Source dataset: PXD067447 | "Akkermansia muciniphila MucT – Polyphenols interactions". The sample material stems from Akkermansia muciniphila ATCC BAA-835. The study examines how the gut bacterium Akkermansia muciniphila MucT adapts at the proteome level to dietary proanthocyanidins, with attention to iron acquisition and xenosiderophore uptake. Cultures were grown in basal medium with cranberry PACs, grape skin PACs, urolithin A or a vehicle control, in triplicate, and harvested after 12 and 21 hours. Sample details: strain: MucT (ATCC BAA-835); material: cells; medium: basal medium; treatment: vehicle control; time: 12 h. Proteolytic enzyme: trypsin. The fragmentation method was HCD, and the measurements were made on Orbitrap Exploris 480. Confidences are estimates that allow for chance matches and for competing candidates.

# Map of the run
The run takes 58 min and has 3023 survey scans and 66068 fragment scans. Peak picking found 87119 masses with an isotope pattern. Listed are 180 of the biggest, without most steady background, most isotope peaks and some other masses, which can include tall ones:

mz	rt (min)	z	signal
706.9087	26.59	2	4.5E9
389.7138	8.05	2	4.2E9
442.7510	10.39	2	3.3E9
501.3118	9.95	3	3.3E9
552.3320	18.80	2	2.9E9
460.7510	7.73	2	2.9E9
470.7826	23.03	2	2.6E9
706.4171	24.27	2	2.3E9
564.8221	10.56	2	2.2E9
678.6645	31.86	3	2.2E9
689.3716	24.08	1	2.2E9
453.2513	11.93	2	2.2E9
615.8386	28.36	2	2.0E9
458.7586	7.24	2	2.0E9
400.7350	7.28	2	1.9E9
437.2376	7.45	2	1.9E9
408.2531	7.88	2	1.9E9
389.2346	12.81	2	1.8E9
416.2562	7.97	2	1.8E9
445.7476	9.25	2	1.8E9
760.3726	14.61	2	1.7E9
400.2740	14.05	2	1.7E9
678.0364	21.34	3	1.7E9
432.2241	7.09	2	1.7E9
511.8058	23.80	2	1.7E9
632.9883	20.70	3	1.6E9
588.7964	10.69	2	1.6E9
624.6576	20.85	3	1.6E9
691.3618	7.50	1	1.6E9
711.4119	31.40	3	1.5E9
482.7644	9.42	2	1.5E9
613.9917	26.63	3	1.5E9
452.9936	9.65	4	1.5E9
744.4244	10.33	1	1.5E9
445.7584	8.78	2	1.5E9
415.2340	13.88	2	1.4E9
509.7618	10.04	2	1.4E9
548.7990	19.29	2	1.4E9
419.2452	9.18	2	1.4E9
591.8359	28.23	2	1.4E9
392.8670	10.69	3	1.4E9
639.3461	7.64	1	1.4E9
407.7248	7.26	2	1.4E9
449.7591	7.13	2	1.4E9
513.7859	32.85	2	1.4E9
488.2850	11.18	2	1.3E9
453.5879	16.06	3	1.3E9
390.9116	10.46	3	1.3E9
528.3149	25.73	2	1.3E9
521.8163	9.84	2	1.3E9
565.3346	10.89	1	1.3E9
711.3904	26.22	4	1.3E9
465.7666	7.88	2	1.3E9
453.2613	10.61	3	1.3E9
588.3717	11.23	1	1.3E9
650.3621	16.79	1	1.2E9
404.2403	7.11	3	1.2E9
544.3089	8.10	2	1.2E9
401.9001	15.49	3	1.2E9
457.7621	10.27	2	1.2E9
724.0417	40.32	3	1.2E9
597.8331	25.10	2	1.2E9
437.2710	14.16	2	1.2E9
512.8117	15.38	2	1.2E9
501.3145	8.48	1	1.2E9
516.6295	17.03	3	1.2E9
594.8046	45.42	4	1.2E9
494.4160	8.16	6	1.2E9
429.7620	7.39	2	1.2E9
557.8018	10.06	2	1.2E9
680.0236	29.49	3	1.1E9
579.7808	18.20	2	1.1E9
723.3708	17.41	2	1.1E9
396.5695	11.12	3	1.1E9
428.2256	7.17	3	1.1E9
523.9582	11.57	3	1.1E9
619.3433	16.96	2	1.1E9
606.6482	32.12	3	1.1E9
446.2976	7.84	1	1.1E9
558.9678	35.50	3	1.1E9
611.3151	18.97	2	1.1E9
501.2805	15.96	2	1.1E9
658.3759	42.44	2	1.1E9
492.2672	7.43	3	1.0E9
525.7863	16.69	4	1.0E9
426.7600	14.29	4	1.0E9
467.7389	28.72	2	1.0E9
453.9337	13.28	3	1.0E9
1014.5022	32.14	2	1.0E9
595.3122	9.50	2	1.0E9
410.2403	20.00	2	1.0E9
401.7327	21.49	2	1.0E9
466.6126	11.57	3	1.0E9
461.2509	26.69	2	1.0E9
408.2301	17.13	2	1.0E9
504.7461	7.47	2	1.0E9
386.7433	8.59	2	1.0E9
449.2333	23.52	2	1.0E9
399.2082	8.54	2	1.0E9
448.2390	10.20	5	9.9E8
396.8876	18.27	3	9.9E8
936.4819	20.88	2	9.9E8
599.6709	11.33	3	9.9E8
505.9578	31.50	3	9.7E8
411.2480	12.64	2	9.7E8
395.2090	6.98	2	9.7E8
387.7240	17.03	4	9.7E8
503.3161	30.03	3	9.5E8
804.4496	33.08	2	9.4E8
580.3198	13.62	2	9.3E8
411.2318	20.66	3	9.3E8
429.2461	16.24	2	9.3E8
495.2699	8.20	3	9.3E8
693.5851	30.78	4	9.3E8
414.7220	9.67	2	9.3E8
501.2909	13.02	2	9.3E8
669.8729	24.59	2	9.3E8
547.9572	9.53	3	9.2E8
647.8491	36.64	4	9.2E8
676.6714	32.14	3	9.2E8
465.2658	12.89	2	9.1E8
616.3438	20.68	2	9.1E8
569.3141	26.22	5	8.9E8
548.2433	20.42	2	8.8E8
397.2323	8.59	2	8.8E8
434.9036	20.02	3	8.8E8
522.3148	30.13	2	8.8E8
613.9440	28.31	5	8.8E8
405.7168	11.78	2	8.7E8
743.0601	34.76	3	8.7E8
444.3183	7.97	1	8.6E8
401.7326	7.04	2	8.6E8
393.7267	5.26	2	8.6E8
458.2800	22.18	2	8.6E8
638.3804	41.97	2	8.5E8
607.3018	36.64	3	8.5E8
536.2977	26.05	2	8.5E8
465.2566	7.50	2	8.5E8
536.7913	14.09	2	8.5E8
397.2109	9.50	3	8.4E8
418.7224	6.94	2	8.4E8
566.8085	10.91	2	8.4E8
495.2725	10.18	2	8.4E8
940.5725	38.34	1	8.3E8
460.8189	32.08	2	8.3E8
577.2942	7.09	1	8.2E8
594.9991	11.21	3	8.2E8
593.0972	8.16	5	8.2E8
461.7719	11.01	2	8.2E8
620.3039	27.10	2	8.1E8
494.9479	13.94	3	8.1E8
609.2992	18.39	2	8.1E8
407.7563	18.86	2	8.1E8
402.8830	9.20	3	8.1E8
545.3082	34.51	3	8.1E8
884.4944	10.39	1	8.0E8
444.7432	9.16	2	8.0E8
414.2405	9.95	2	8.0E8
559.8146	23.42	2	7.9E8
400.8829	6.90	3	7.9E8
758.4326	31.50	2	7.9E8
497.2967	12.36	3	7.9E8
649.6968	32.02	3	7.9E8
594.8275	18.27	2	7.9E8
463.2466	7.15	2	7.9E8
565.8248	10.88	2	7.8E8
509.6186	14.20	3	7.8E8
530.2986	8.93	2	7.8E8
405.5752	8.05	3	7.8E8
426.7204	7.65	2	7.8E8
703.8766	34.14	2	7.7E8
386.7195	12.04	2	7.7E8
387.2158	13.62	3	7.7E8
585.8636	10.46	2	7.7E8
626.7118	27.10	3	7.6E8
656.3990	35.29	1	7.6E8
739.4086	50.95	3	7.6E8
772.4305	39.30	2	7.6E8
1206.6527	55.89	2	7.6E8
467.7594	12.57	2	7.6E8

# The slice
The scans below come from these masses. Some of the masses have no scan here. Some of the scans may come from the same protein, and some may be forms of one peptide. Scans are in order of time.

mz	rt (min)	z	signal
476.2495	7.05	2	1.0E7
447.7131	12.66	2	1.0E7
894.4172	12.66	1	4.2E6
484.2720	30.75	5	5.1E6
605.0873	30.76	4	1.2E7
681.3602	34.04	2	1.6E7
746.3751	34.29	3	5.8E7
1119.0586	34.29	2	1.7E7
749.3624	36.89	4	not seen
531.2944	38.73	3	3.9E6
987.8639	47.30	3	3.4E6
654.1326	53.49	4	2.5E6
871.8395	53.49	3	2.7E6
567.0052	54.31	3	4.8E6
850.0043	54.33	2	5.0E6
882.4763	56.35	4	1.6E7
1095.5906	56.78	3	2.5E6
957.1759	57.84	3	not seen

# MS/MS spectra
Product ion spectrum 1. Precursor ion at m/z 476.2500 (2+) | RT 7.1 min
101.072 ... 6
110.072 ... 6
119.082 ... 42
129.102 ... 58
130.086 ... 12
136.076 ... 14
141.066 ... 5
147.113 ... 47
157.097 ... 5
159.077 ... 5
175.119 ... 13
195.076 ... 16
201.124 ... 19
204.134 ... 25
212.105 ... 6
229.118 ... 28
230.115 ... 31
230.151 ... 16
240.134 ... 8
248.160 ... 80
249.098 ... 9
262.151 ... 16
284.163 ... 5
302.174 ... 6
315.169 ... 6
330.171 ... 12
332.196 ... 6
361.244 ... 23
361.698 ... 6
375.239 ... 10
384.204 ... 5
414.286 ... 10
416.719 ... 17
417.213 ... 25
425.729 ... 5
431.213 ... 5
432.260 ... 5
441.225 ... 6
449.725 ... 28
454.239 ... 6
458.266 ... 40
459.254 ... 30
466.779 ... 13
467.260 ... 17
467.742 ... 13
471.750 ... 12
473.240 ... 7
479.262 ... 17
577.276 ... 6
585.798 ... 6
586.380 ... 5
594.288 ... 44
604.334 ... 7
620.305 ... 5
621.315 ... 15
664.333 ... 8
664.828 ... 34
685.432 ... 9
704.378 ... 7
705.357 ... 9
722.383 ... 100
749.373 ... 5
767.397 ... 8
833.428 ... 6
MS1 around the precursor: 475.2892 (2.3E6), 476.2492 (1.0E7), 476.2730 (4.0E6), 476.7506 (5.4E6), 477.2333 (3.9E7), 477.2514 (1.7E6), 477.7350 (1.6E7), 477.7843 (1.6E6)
Assignment: TQKDFQGK
ID confidence: 99%
Fragment matches:
  101.072 Q immonium
  129.102 y1-H2O
  130.086 y1-NH3
  147.113 y1
  204.134 y2
  212.105 b2-H2O
  230.115 b2
  240.134 y4^2
  315.169 y3-NH3
  332.196 y3
  361.698 y6^2
  416.719 y7-H2O^2
  417.213 y7-NH3^2
  425.729 y7^2
  467.742 precursor-NH3^2
  473.240 b4
  479.262 y4
  594.288 y5
  620.305 b5
  704.378 y6-H2O
  705.357 y6-NH3
  722.383 y6
  833.428 y7-NH3

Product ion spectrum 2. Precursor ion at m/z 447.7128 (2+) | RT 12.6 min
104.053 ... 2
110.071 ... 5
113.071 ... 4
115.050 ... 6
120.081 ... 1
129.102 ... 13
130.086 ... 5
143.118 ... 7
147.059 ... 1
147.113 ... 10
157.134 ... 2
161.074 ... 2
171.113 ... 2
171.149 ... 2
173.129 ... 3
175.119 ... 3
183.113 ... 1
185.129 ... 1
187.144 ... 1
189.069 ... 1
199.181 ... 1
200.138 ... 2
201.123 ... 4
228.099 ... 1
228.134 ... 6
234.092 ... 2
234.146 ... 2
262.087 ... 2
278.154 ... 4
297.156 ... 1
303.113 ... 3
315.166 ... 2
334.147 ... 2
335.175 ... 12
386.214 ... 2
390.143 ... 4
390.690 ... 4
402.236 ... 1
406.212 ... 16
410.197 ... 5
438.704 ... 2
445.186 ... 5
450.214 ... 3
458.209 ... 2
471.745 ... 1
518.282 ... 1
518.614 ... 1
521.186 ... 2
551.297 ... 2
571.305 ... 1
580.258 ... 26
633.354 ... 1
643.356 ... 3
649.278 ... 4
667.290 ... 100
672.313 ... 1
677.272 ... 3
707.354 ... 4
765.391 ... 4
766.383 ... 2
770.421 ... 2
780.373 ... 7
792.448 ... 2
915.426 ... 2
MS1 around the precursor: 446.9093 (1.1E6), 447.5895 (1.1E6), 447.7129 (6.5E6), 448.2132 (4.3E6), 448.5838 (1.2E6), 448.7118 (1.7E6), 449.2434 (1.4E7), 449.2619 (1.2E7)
Assignment: GGLSC[+71.0371]AGMK
ID confidence: 90%
Fragment matches:
  104.053 M immonium
  115.050 b2
  129.102 y1-H2O
  130.086 y1-NH3
  143.118 GL-CO internal
  147.113 y1
  161.074 GM-CO internal
  171.113 GL internal
  173.129 LS-CO internal
  183.113 LS-H2O internal
  189.069 GM internal
  200.138 a3
  201.123 LS internal
  228.134 b3
  234.092 SC[+71.0371]-CO internal
  262.087 SC[+71.0371] internal
  278.154 y2
  297.156 b4-H2O
  303.113 C[+71.0371]AG internal
  315.166 b4
  334.147 y6^2
  335.175 y3
  390.143 SC[+71.0371]AG internal
  390.690 y7^2
  406.212 y4
  410.197 y8-H2O^2
  438.704 precursor-H2O^2
  580.258 y5
  649.278 y6-H2O
  667.290 y6
  780.373 y7

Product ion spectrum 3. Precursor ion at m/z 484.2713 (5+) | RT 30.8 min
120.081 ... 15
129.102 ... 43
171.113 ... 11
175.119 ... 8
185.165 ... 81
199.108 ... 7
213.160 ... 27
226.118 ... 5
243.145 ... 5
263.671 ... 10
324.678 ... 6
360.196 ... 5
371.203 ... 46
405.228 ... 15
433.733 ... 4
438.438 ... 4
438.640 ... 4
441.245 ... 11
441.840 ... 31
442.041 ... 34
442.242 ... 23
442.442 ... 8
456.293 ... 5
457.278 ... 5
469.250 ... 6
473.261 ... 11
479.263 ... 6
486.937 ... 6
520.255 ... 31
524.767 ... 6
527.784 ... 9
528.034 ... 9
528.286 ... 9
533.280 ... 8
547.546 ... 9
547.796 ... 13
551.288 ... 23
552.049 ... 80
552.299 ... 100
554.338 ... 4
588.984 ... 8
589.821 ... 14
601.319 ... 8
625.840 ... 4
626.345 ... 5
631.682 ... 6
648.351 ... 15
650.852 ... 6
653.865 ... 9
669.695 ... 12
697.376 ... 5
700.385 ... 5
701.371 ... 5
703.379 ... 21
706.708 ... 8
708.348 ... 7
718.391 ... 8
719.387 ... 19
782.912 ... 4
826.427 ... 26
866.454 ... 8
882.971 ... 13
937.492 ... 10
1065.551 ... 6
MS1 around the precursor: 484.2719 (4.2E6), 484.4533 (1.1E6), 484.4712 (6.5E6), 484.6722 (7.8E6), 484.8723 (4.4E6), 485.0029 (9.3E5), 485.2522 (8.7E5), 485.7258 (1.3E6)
Assignment: LVPTNKISEEKLQAFAKDMVR
ID confidence: 99%
Fragment matches:
  120.081 F immonium
  171.113 PT-CO internal
  175.119 y1
  185.165 a2
  199.108 PT internal
  213.160 b2
  243.145 NK internal
  324.678 y5^2
  360.196 y6^2
  405.228 y3
  433.733 y7^2
  441.245 PTNK internal
  441.840 y19^5
  442.041 y19^5 13C
  442.242 y19^5 13C2
  442.442 y19^5 13C3
  457.278 TNKI internal
  469.250 y8^2
  479.263 y12^3
  520.255 y4
  524.767 y9-NH3^2
  533.280 y9^2
  547.796 b10-NH3^2
  551.288 y14^3
  588.984 y15^3
  589.821 y10^2
  631.682 y16^3
  648.351 y5
  653.865 y11^2
  669.695 y17^3
  701.371 y6-H2O
  703.379 y18^3
  718.391 y12^2
  719.387 y6
  782.912 y13^2
  826.427 y14^2
  866.454 y7
  882.971 y15^2
  937.492 y8
  1065.551 y9

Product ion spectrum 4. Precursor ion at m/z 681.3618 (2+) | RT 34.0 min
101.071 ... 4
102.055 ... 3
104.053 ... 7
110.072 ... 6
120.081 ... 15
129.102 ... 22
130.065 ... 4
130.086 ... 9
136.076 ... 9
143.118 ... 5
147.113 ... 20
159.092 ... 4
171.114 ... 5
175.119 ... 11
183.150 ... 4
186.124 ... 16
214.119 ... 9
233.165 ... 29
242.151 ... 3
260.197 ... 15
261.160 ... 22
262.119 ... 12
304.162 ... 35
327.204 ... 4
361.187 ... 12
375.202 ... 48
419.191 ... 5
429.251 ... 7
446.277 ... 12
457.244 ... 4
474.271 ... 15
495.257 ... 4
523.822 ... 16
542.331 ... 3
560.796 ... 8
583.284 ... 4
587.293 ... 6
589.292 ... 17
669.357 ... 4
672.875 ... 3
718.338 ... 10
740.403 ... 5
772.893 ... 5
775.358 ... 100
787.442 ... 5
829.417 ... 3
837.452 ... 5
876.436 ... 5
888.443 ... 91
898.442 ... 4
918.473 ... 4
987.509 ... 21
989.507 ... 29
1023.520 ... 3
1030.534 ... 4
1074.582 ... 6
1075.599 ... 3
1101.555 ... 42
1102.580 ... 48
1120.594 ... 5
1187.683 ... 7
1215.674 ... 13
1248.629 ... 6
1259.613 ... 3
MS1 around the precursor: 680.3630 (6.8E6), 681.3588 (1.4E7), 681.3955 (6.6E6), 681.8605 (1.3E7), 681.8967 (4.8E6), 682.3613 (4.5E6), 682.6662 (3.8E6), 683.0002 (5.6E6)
Assignment: IFNVLGEAVDER
ID confidence: 90%
Fragment matches:
  102.055 E immonium
  120.081 F immonium
  143.118 LG-CO internal
  171.114 LG internal
  175.119 y1
  186.124 NV-CO internal
  214.119 NV internal
  233.165 a2
  261.160 b2
  262.119 FN internal
  304.162 y2
  327.204 NVL internal
  361.187 FNV internal
  375.202 b3
  419.191 y3
  446.277 a4
  457.244 b4-NH3
  474.271 b4
  589.292 y5
  718.338 y6
  775.358 y7
  888.443 y8
  987.509 y9
  1101.555 y10
  1248.629 y11

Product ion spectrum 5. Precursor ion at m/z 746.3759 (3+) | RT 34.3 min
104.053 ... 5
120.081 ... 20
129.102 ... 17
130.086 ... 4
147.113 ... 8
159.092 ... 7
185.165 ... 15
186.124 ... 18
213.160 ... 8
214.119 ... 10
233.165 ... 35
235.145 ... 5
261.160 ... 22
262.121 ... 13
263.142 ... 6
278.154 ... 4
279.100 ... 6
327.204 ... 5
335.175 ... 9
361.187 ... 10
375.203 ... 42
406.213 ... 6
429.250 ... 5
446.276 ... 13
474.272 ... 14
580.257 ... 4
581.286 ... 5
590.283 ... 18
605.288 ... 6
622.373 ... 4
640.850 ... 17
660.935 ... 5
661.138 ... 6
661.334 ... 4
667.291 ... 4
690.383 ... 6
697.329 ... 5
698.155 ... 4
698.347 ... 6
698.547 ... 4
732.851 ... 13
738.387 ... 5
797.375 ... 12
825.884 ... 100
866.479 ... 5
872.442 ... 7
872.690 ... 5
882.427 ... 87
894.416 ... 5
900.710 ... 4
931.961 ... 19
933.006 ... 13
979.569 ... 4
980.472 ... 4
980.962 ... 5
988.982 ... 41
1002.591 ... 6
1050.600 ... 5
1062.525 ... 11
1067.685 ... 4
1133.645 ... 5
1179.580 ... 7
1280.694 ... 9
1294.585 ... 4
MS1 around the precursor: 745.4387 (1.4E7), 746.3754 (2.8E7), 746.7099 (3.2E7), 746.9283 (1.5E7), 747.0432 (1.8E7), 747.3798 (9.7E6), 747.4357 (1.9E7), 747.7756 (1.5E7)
Relative to scan 2, the neutral mass is about 1342.69 Da heavier. Recurring here: scan 2's y1, y2, y3, y4, y5 and y6.
Assignment: IFNVLGEAVDERGGLSC[+71.0371]AGMK
ID confidence: 90%
Fragment matches:
  104.053 M immonium
  120.081 F immonium
  129.102 y1-H2O
  130.086 y1-NH3
  147.113 y1
  185.165 VL-CO internal
  186.124 NV-CO internal
  213.160 VL internal
  214.119 NV internal
  233.165 a2
  261.160 b2
  262.121 FN internal
  278.154 y2
  327.204 NVL internal
  335.175 y3
  361.187 FNV internal
  375.203 b3
  406.213 y4
  446.276 a4
  474.272 b4
  580.257 y5
  581.286 y11-H2O^2
  590.283 y11^2
  667.291 y6
  697.329 y13^2
  732.851 y14^2
  797.375 y15^2
  825.884 y16^2
  882.427 y17^2
  894.416 y9
  931.961 y18^2
  988.982 y19^2
  1062.525 y20^2
  1294.585 y12

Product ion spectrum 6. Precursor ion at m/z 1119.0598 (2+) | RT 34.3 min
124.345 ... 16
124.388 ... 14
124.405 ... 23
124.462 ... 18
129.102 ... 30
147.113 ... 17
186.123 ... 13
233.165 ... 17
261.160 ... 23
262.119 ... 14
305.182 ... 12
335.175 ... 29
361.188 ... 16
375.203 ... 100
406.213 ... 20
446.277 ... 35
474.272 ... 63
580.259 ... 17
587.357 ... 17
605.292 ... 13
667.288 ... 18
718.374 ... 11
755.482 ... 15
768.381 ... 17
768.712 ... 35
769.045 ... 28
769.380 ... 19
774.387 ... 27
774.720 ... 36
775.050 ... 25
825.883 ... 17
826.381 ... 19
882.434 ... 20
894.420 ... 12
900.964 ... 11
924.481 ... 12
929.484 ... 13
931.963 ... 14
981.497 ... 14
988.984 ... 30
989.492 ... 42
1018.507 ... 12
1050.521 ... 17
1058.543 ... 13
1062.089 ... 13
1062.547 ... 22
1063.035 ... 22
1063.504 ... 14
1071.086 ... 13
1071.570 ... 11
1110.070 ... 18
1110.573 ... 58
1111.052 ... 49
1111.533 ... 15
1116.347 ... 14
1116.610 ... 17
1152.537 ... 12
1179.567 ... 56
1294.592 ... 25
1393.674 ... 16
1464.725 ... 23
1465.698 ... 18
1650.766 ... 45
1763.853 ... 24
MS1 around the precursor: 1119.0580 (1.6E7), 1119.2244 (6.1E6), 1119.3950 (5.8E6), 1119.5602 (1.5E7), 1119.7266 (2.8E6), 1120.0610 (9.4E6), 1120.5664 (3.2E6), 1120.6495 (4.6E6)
Same neutral mass as scan 5, in a different charge state and at about the same time. The peaks in common include that scan's y5, y6, y9, y12, y16^2, y17^2, y18^2 and y19^2.
Assignment: IFNVLGEAVDERGGLSC[+71.0371]AGMK
ID confidence: 90%
Fragment matches:
  129.102 y1-H2O
  147.113 y1
  233.165 a2
  261.160 b2
  262.119 FN internal
  335.175 y3
  361.188 FNV internal
  375.203 b3
  406.213 y4
  446.277 a4
  474.272 b4
  580.259 y5
  587.357 b5
  667.288 y6
  825.883 y16^2
  826.381 y16^2 13C
  882.434 y17^2
  894.420 y9
  931.963 y18^2
  988.984 y19^2
  989.492 y19^2 13C
  1050.521 y10
  1058.543 b10
  1110.070 precursor-H2O^2
  1179.567 y11
  1294.592 y12
  1393.674 y13
  1650.766 y16
  1763.853 y17

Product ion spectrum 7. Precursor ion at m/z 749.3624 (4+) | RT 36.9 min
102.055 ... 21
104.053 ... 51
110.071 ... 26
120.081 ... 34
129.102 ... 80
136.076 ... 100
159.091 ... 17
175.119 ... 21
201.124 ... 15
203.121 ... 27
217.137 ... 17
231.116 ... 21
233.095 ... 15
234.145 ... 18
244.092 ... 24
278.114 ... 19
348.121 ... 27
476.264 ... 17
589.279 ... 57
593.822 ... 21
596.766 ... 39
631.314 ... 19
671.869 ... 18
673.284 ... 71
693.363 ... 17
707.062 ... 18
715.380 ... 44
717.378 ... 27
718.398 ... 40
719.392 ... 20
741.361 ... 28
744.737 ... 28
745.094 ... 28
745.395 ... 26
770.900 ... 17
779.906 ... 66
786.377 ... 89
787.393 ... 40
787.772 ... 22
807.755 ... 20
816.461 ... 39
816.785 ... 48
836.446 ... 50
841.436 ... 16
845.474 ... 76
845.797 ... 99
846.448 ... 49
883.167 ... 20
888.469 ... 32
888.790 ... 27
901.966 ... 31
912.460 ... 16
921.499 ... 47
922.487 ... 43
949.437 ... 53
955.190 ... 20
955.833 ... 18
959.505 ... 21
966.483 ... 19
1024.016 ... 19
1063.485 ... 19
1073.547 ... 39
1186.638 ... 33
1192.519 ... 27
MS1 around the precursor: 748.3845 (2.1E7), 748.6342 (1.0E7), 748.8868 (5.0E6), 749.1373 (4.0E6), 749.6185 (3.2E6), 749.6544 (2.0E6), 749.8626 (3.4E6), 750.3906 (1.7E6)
Assignment: TREGNDLYNEMIESGVINLEKPEESK
ID confidence: 99%
Fragment matches:
  102.055 E immonium
  104.053 M immonium
  129.102 y1-H2O
  136.076 Y immonium
  234.145 y2
  244.092 NE internal
  278.114 YN internal
  589.279 y5
  593.822 y10^2
  596.766 b10^2
  671.869 y12^2
  673.284 b6
  715.380 y13^2
  717.378 y6
  770.900 y14-H2O^2
  779.906 y14^2
  786.377 b7
  836.446 y15^2
  901.966 y16^2
  949.437 b8
  959.505 y8
  966.483 y17^2
  1063.485 b9
  1073.547 y9
  1186.638 y10
  1192.519 b10

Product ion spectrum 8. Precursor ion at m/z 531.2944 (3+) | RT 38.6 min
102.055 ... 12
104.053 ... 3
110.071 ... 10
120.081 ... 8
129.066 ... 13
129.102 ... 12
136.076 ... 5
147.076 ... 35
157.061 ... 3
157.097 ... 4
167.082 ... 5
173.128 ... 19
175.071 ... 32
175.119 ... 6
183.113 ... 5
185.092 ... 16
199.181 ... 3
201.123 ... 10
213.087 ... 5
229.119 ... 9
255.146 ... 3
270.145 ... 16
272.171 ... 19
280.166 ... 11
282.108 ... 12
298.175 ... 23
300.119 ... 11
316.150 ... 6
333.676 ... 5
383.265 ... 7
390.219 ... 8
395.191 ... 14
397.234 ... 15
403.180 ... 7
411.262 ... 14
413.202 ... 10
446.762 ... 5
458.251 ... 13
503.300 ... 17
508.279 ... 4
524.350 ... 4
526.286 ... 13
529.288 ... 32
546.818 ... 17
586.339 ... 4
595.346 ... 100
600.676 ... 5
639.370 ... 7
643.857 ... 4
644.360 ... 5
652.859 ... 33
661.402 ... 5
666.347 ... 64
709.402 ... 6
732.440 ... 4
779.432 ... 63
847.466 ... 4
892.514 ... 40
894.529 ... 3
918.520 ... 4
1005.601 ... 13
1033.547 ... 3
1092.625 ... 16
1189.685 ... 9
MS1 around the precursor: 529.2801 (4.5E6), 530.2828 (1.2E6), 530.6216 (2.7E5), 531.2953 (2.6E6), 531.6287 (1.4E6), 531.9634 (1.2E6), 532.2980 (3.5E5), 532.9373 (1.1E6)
Assignment: SSIDPSLILHAWPR
ID confidence: 99%
Fragment matches:
  110.071 H immonium
  147.076 a2
  157.061 b2-H2O
  157.097 PS-CO internal
  167.082 PS-H2O internal
  173.128 SI-CO internal
  175.071 b2
  175.119 y1
  183.113 SI-H2O internal
  185.092 PS internal
  201.123 SI internal
  213.087 DP internal
  229.119 ID internal
  255.146 y2-NH3
  270.145 b3-H2O
  272.171 y2
  280.166 PSL-H2O internal
  282.108 DPS-H2O internal
  298.175 PSL internal
  300.119 DPS internal
  316.150 SID internal
  333.676 y5^2
  390.219 y6^2
  403.180 b4
  411.262 PSLI internal
  413.202 SIDP internal
  446.762 y7^2
  458.251 y3
  503.300 y8^2
  529.288 y4
  546.818 y9^2
  586.339 y10-H2O^2
  595.346 y10^2
  643.857 y11-H2O^2
  644.360 y11-H2O^2 13C
  652.859 y11^2
  661.402 PSLILH internal
  666.347 y5
  709.402 y12^2
  779.432 y6
  892.514 y7
  1005.601 y8
  1092.625 y9
  1189.685 y10

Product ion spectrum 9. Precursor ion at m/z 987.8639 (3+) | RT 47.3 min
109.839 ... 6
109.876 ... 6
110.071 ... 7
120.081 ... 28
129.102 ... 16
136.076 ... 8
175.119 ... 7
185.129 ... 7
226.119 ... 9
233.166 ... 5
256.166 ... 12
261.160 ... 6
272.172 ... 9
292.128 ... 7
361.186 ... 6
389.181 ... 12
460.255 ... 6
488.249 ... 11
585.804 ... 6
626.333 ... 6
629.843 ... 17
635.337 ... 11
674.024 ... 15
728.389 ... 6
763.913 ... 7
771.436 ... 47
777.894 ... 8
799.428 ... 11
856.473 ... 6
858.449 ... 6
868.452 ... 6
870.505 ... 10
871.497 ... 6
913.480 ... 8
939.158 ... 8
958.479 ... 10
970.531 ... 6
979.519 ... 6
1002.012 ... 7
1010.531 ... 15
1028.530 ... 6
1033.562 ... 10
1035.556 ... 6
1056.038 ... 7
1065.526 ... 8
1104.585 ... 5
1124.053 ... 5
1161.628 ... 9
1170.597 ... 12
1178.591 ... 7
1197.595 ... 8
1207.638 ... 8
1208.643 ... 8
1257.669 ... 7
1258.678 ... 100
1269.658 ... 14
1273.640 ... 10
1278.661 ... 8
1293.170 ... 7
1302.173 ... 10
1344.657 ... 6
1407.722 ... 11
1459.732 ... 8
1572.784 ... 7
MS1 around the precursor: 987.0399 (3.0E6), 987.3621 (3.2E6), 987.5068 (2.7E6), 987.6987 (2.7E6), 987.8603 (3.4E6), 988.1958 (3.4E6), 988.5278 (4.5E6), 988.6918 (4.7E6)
Assignment: FLTQPFHVAEVFSSIPGAYVPVAETVR
ID confidence: 90%
Fragment matches:
  110.071 H immonium
  120.081 F immonium
  136.076 Y immonium
  175.119 y1
  226.119 QP internal
  233.166 a2
  261.160 b2
  292.128 GAY internal
  389.181 PGAY internal
  488.249 PGAYV internal
  585.804 b10^2
  626.333 b11-H2O^2
  629.843 y12^2
  635.337 b11^2
  771.436 y7
  870.505 y8
  1033.562 y9
  1161.628 y11
  1170.597 b10
  1258.678 y12
  1269.658 b11
  1572.784 b14-H2O

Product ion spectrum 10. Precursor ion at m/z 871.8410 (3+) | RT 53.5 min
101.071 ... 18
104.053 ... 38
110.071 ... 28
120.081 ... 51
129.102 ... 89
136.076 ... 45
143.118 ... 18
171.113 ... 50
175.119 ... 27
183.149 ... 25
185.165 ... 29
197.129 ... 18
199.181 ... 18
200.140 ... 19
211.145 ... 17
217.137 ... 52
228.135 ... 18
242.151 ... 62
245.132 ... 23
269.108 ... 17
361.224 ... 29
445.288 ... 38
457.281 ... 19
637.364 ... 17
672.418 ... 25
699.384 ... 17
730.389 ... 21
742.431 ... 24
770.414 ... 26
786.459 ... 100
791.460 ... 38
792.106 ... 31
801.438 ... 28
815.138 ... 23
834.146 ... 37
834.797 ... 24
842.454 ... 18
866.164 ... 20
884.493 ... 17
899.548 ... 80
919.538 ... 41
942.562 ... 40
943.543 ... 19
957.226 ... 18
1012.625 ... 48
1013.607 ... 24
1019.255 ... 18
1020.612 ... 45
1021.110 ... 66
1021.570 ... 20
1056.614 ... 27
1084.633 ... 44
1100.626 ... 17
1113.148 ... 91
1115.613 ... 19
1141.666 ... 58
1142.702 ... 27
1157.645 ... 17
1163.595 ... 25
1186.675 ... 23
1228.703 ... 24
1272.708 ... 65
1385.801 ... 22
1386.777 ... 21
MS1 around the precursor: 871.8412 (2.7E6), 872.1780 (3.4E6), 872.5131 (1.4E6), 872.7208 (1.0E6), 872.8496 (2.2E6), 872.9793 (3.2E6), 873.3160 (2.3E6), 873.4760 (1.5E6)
Assignment: IGAFGGAGVGKTVLIMELINNIAKAR
ID confidence: 99%
Fragment matches:
  104.053 M immonium
  120.081 F immonium
  143.118 a2
  171.113 b2
  175.119 y1
  200.140 AK internal
  217.137 IM-CO internal
  228.135 IN internal
  242.151 b3
  245.132 IM internal
  445.288 y4
  672.418 y6
  730.389 b9
  786.459 y7
  791.460 y23^3
  801.438 b17^2
  815.138 y24^3
  834.146 y25^3
  866.164 precursor-NH3^3
  899.548 y8
  942.562 y17^2
  1012.625 y9
  1020.612 y19^2
  1021.110 y19^2 13C
  1084.633 y21^2
  1113.148 y22^2
  1115.613 b13
  1141.666 y10
  1186.675 y23^2
  1228.703 b14
  1272.708 y11
  1385.801 y12

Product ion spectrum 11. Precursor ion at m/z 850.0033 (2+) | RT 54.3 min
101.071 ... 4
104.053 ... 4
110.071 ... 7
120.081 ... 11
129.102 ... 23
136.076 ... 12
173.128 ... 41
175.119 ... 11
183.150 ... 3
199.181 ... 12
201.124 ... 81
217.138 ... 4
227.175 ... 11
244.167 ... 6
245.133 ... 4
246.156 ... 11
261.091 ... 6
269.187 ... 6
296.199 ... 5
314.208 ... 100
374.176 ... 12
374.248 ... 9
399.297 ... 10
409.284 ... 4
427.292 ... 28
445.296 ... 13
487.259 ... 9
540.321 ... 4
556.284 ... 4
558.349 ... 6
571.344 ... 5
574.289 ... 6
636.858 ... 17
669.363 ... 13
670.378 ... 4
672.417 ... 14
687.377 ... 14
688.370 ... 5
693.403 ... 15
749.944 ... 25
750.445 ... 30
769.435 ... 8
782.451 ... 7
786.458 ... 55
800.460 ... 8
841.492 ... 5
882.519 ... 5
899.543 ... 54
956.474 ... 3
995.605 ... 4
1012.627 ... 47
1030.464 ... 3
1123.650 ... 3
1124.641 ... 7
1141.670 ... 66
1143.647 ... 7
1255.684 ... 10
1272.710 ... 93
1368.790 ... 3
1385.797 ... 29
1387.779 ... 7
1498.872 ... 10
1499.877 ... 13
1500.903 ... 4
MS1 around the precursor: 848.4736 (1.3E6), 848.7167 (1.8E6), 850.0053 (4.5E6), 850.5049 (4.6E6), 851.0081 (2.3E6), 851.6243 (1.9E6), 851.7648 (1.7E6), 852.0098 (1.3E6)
Against scan 10, this peptide measures about 914.51 Da lighter. The peaks in common include scan 10's y1, y6, y7, y8, y9, y10, y11 and y12.
Assignment: TVLIMELINNIAKAR
ID confidence: 99%
Fragment matches:
  104.053 M immonium
  173.128 a2
  175.119 y1
  199.181 LI-CO internal
  201.124 b2
  217.138 IM-CO internal
  227.175 LI internal
  245.133 IM internal
  246.156 y2
  261.091 ME internal
  296.199 b3-H2O
  314.208 b3
  374.176 IME internal
  374.248 y3
  399.297 a4
  409.284 b4-H2O
  427.292 b4
  487.259 LIME internal
  540.321 b5-H2O
  571.344 y10^2
  636.858 y11^2
  669.363 b6-H2O
  672.417 y6
  687.377 b6
  693.403 y12^2
  749.944 y13^2
  750.445 y13^2 13C
  769.435 y7-NH3
  782.451 b7-H2O
  786.458 y7
  800.460 b7
  841.492 precursor-NH3^2
  882.519 y8-NH3
  899.543 y8
  995.605 y9-NH3
  1012.627 y9
  1123.650 y10-H2O
  1124.641 y10-NH3
  1141.670 y10
  1255.684 y11-NH3
  1272.710 y11
  1385.797 y12
  1498.872 y13
  1499.877 y13 13C

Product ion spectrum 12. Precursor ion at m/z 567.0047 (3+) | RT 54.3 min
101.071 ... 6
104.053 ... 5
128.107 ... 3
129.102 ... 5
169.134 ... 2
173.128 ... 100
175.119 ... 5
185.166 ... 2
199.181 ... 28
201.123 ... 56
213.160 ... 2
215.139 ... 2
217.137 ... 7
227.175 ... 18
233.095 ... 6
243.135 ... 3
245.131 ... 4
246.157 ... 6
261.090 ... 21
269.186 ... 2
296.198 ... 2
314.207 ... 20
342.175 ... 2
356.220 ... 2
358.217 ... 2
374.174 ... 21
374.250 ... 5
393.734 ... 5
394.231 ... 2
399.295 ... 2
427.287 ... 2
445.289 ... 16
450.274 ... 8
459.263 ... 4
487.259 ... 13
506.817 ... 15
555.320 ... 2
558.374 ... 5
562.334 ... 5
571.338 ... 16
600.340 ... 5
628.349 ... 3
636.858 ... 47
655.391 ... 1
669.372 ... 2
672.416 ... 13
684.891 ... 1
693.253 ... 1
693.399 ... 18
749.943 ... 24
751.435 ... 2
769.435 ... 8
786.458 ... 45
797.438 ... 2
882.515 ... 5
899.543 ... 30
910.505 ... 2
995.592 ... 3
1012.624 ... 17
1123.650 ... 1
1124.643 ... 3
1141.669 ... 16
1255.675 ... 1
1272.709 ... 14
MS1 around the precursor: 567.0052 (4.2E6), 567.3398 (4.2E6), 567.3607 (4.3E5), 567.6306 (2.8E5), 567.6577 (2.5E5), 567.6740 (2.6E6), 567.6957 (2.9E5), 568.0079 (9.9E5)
The same neutral mass as scan 11, at another charge and at about the same time. Shared peaks include scan 11's y8, y9, y10, y10^2, y11, y11^2, y12^2 and y13^2.
Assignment: TVLIMELINNIAKAR
ID confidence: 99%
Fragment matches:
  104.053 M immonium
  173.128 a2
  175.119 y1
  185.166 VL-CO internal
  199.181 LI-CO internal
  201.123 b2
  213.160 VL internal
  215.139 EL-CO internal
  217.137 IM-CO internal
  227.175 LI internal
  233.095 ME-CO internal
  243.135 EL internal
  245.131 IM internal
  246.157 y2
  261.090 ME internal
  296.198 b3-H2O
  314.207 b3
  342.175 INN internal
  356.220 ELI internal
  358.217 LIM internal
  374.174 IME internal
  374.250 y3
  393.734 y7^2
  399.295 a4
  427.287 b4
  445.289 y4
  450.274 y8^2
  487.259 LIME internal
  506.817 y9^2
  558.374 y5
  562.334 y10-H2O^2
  571.338 y10^2
  628.349 y11-NH3^2
  636.858 y11^2
  655.391 y6-NH3
  672.416 y6
  684.891 y12-NH3^2
  693.399 y12^2
  749.943 y13^2
  769.435 y7-NH3
  786.458 y7
  882.515 y8-NH3
  899.543 y8
  995.592 y9-NH3
  1012.624 y9
  1123.650 y10-H2O
  1124.643 y10-NH3
  1141.669 y10
  1255.675 y11-NH3
  1272.709 y11

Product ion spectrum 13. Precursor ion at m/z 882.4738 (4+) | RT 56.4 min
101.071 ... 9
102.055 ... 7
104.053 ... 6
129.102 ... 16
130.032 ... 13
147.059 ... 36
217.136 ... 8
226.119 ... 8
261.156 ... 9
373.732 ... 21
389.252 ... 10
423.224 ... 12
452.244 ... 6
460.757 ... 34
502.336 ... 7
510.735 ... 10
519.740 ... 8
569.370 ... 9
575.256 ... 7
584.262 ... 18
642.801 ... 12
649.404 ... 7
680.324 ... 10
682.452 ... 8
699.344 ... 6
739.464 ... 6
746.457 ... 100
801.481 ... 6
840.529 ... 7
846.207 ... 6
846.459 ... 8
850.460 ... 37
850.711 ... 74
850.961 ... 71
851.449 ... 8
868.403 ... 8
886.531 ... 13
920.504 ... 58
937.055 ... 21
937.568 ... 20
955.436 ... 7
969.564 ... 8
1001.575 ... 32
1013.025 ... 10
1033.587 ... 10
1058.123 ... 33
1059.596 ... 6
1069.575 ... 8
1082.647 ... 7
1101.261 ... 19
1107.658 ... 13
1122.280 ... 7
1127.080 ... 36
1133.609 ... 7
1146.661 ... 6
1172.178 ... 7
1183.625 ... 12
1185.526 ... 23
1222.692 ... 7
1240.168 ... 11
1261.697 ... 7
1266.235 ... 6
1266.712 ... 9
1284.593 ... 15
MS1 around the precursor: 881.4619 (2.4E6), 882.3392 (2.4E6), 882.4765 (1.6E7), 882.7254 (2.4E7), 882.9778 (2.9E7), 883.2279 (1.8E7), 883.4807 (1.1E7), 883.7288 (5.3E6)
Assignment: GAPPLDEQSTSTEVLETGIKVIDLIC[+71.0371]PFLKGGK
ID confidence: 90%
Fragment matches:
  101.071 a2
  102.055 E immonium
  129.102 y1-H2O
  217.136 y6^3
  226.119 b3
  261.156 y3
  373.732 y7^2
  389.252 y4
  423.224 PPLD internal
  452.244 y8-NH3^2
  460.757 y8^2
  502.336 y5
  649.404 y6
  680.324 b7
  746.457 y7
  801.481 y14^2
  850.460 y31^4
  850.711 y31^4 13C
  850.961 y31^4 13C2
  886.531 y16^2
  920.504 y8
  937.055 y17^2
  1001.575 y18^2
  1033.587 y9
  1058.123 y19^2
  1101.261 y30^3
  1107.658 y20^2
  1133.609 b22^2
  1146.661 y10
  1172.178 y21^2
  1222.692 y22^2
  1261.697 y11

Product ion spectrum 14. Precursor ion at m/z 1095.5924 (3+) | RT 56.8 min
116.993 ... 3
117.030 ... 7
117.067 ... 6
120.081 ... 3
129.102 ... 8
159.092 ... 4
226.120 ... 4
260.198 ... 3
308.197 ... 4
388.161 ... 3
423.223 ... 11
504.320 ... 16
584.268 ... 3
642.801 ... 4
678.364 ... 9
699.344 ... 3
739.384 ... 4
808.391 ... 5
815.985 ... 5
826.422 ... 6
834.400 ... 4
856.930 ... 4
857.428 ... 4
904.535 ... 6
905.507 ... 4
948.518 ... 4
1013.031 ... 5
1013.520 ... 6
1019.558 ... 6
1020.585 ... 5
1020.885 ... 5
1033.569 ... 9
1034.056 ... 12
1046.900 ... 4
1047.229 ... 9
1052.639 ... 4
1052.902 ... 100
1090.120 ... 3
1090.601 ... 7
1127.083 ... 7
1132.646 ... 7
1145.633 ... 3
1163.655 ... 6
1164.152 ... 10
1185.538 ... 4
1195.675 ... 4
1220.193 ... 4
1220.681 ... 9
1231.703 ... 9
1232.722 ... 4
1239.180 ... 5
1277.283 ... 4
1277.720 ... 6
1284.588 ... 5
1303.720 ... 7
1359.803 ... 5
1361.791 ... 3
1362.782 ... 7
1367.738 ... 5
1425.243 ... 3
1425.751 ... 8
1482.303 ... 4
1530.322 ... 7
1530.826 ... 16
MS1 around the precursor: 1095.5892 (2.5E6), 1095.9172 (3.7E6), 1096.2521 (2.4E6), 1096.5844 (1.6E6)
Assignment: GAPPLDEQSTSTEVLETGIKVIDLIC[+71.0371]PFLK
ID confidence: 40%
Close rivals: something else (60%)
Fragment matches:
  120.081 F immonium
  129.102 y1-H2O
  226.120 b3
  260.198 y2
  308.197 PPL internal
  423.223 PPLD internal
  504.320 y4
  678.364 y5
  808.391 b8
  815.985 y14^2
  904.535 y7
  1019.558 y8
  1052.902 y28^3
  1132.646 y9
  1195.675 y21^2
  1231.703 y10
  1239.180 y22^2
  1359.803 y11
  1367.738 y24^2
  1425.243 y25^2
  1425.751 y25^2 13C
  1530.322 y27^2
  1530.826 y27^2 13C

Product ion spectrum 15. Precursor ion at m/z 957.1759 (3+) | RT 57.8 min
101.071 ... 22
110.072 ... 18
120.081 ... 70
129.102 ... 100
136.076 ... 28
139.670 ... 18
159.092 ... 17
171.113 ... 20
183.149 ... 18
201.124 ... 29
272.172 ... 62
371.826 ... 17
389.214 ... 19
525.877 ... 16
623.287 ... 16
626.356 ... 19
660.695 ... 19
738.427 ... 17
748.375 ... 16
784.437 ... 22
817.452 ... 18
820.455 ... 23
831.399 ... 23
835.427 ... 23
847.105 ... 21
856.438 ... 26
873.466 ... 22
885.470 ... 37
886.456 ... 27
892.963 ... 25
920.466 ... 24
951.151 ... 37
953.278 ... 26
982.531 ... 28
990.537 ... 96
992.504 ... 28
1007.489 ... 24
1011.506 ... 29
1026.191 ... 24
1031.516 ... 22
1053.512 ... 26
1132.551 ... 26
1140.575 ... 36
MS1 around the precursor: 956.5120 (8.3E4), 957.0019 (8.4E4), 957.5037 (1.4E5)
Assignment: none found

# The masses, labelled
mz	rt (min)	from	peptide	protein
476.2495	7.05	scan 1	TQKDFQGK	Putative substrate-binding protein of aliphatic sulfonate ABC transporter (B2URN6)
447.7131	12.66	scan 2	GGLSC[+71.0371]AGMK	atpD
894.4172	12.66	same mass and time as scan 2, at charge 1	GGLSC[+71.0371]AGMK	atpD
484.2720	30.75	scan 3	LVPTNKISEEKLQAFAKDMVR	Putative substrate-binding protein of aliphatic sulfonate ABC transporter (B2URN6)
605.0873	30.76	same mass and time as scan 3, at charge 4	LVPTNKISEEKLQAFAKDMVR	Putative substrate-binding protein of aliphatic sulfonate ABC transporter (B2URN6)
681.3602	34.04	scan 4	IFNVLGEAVDER	atpD
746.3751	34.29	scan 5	IFNVLGEAVDERGGLSC[+71.0371]AGMK	atpD
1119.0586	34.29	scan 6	IFNVLGEAVDERGGLSC[+71.0371]AGMK	atpD
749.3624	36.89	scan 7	TREGNDLYNEMIESGVINLEKPEESK	atpD
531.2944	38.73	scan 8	SSIDPSLILHAWPR	Putative substrate-binding protein of aliphatic sulfonate ABC transporter (B2URN6)
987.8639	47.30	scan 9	FLTQPFHVAEVFSSIPGAYVPVAETVR	atpD
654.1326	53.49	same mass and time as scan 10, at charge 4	IGAFGGAGVGKTVLIMELINNIAKAR	atpD
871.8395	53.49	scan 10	IGAFGGAGVGKTVLIMELINNIAKAR	atpD
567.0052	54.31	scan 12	TVLIMELINNIAKAR	atpD
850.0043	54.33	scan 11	TVLIMELINNIAKAR	atpD
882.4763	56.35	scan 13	GAPPLDEQSTSTEVLETGIKVIDLIC[+71.0371]PFLKGGK	atpD
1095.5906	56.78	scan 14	GAPPLDEQSTSTEVLETGIKVIDLIC[+71.0371]PFLK (only a guess)	atpD, if the peptide is right
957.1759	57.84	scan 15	unknown	-

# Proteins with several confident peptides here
- Scans 1, 3 and 8: 3 peptides of Putative substrate-binding protein of aliphatic sulfonate ABC transporter (Amuc_1297, B2URN6). These scans cover residues 158-165 and 299-333 of its 357 residues.
- Scans 2, 4, 5, 6, 7, 9, 10, 11, 12 and 13: 8 peptides of ATP synthase subunit beta (atpD, B2UNX4). These scans cover residues 95-115, 120-178, 191-216 and 415-441 of its 473 residues. Scan 14 may belong here too.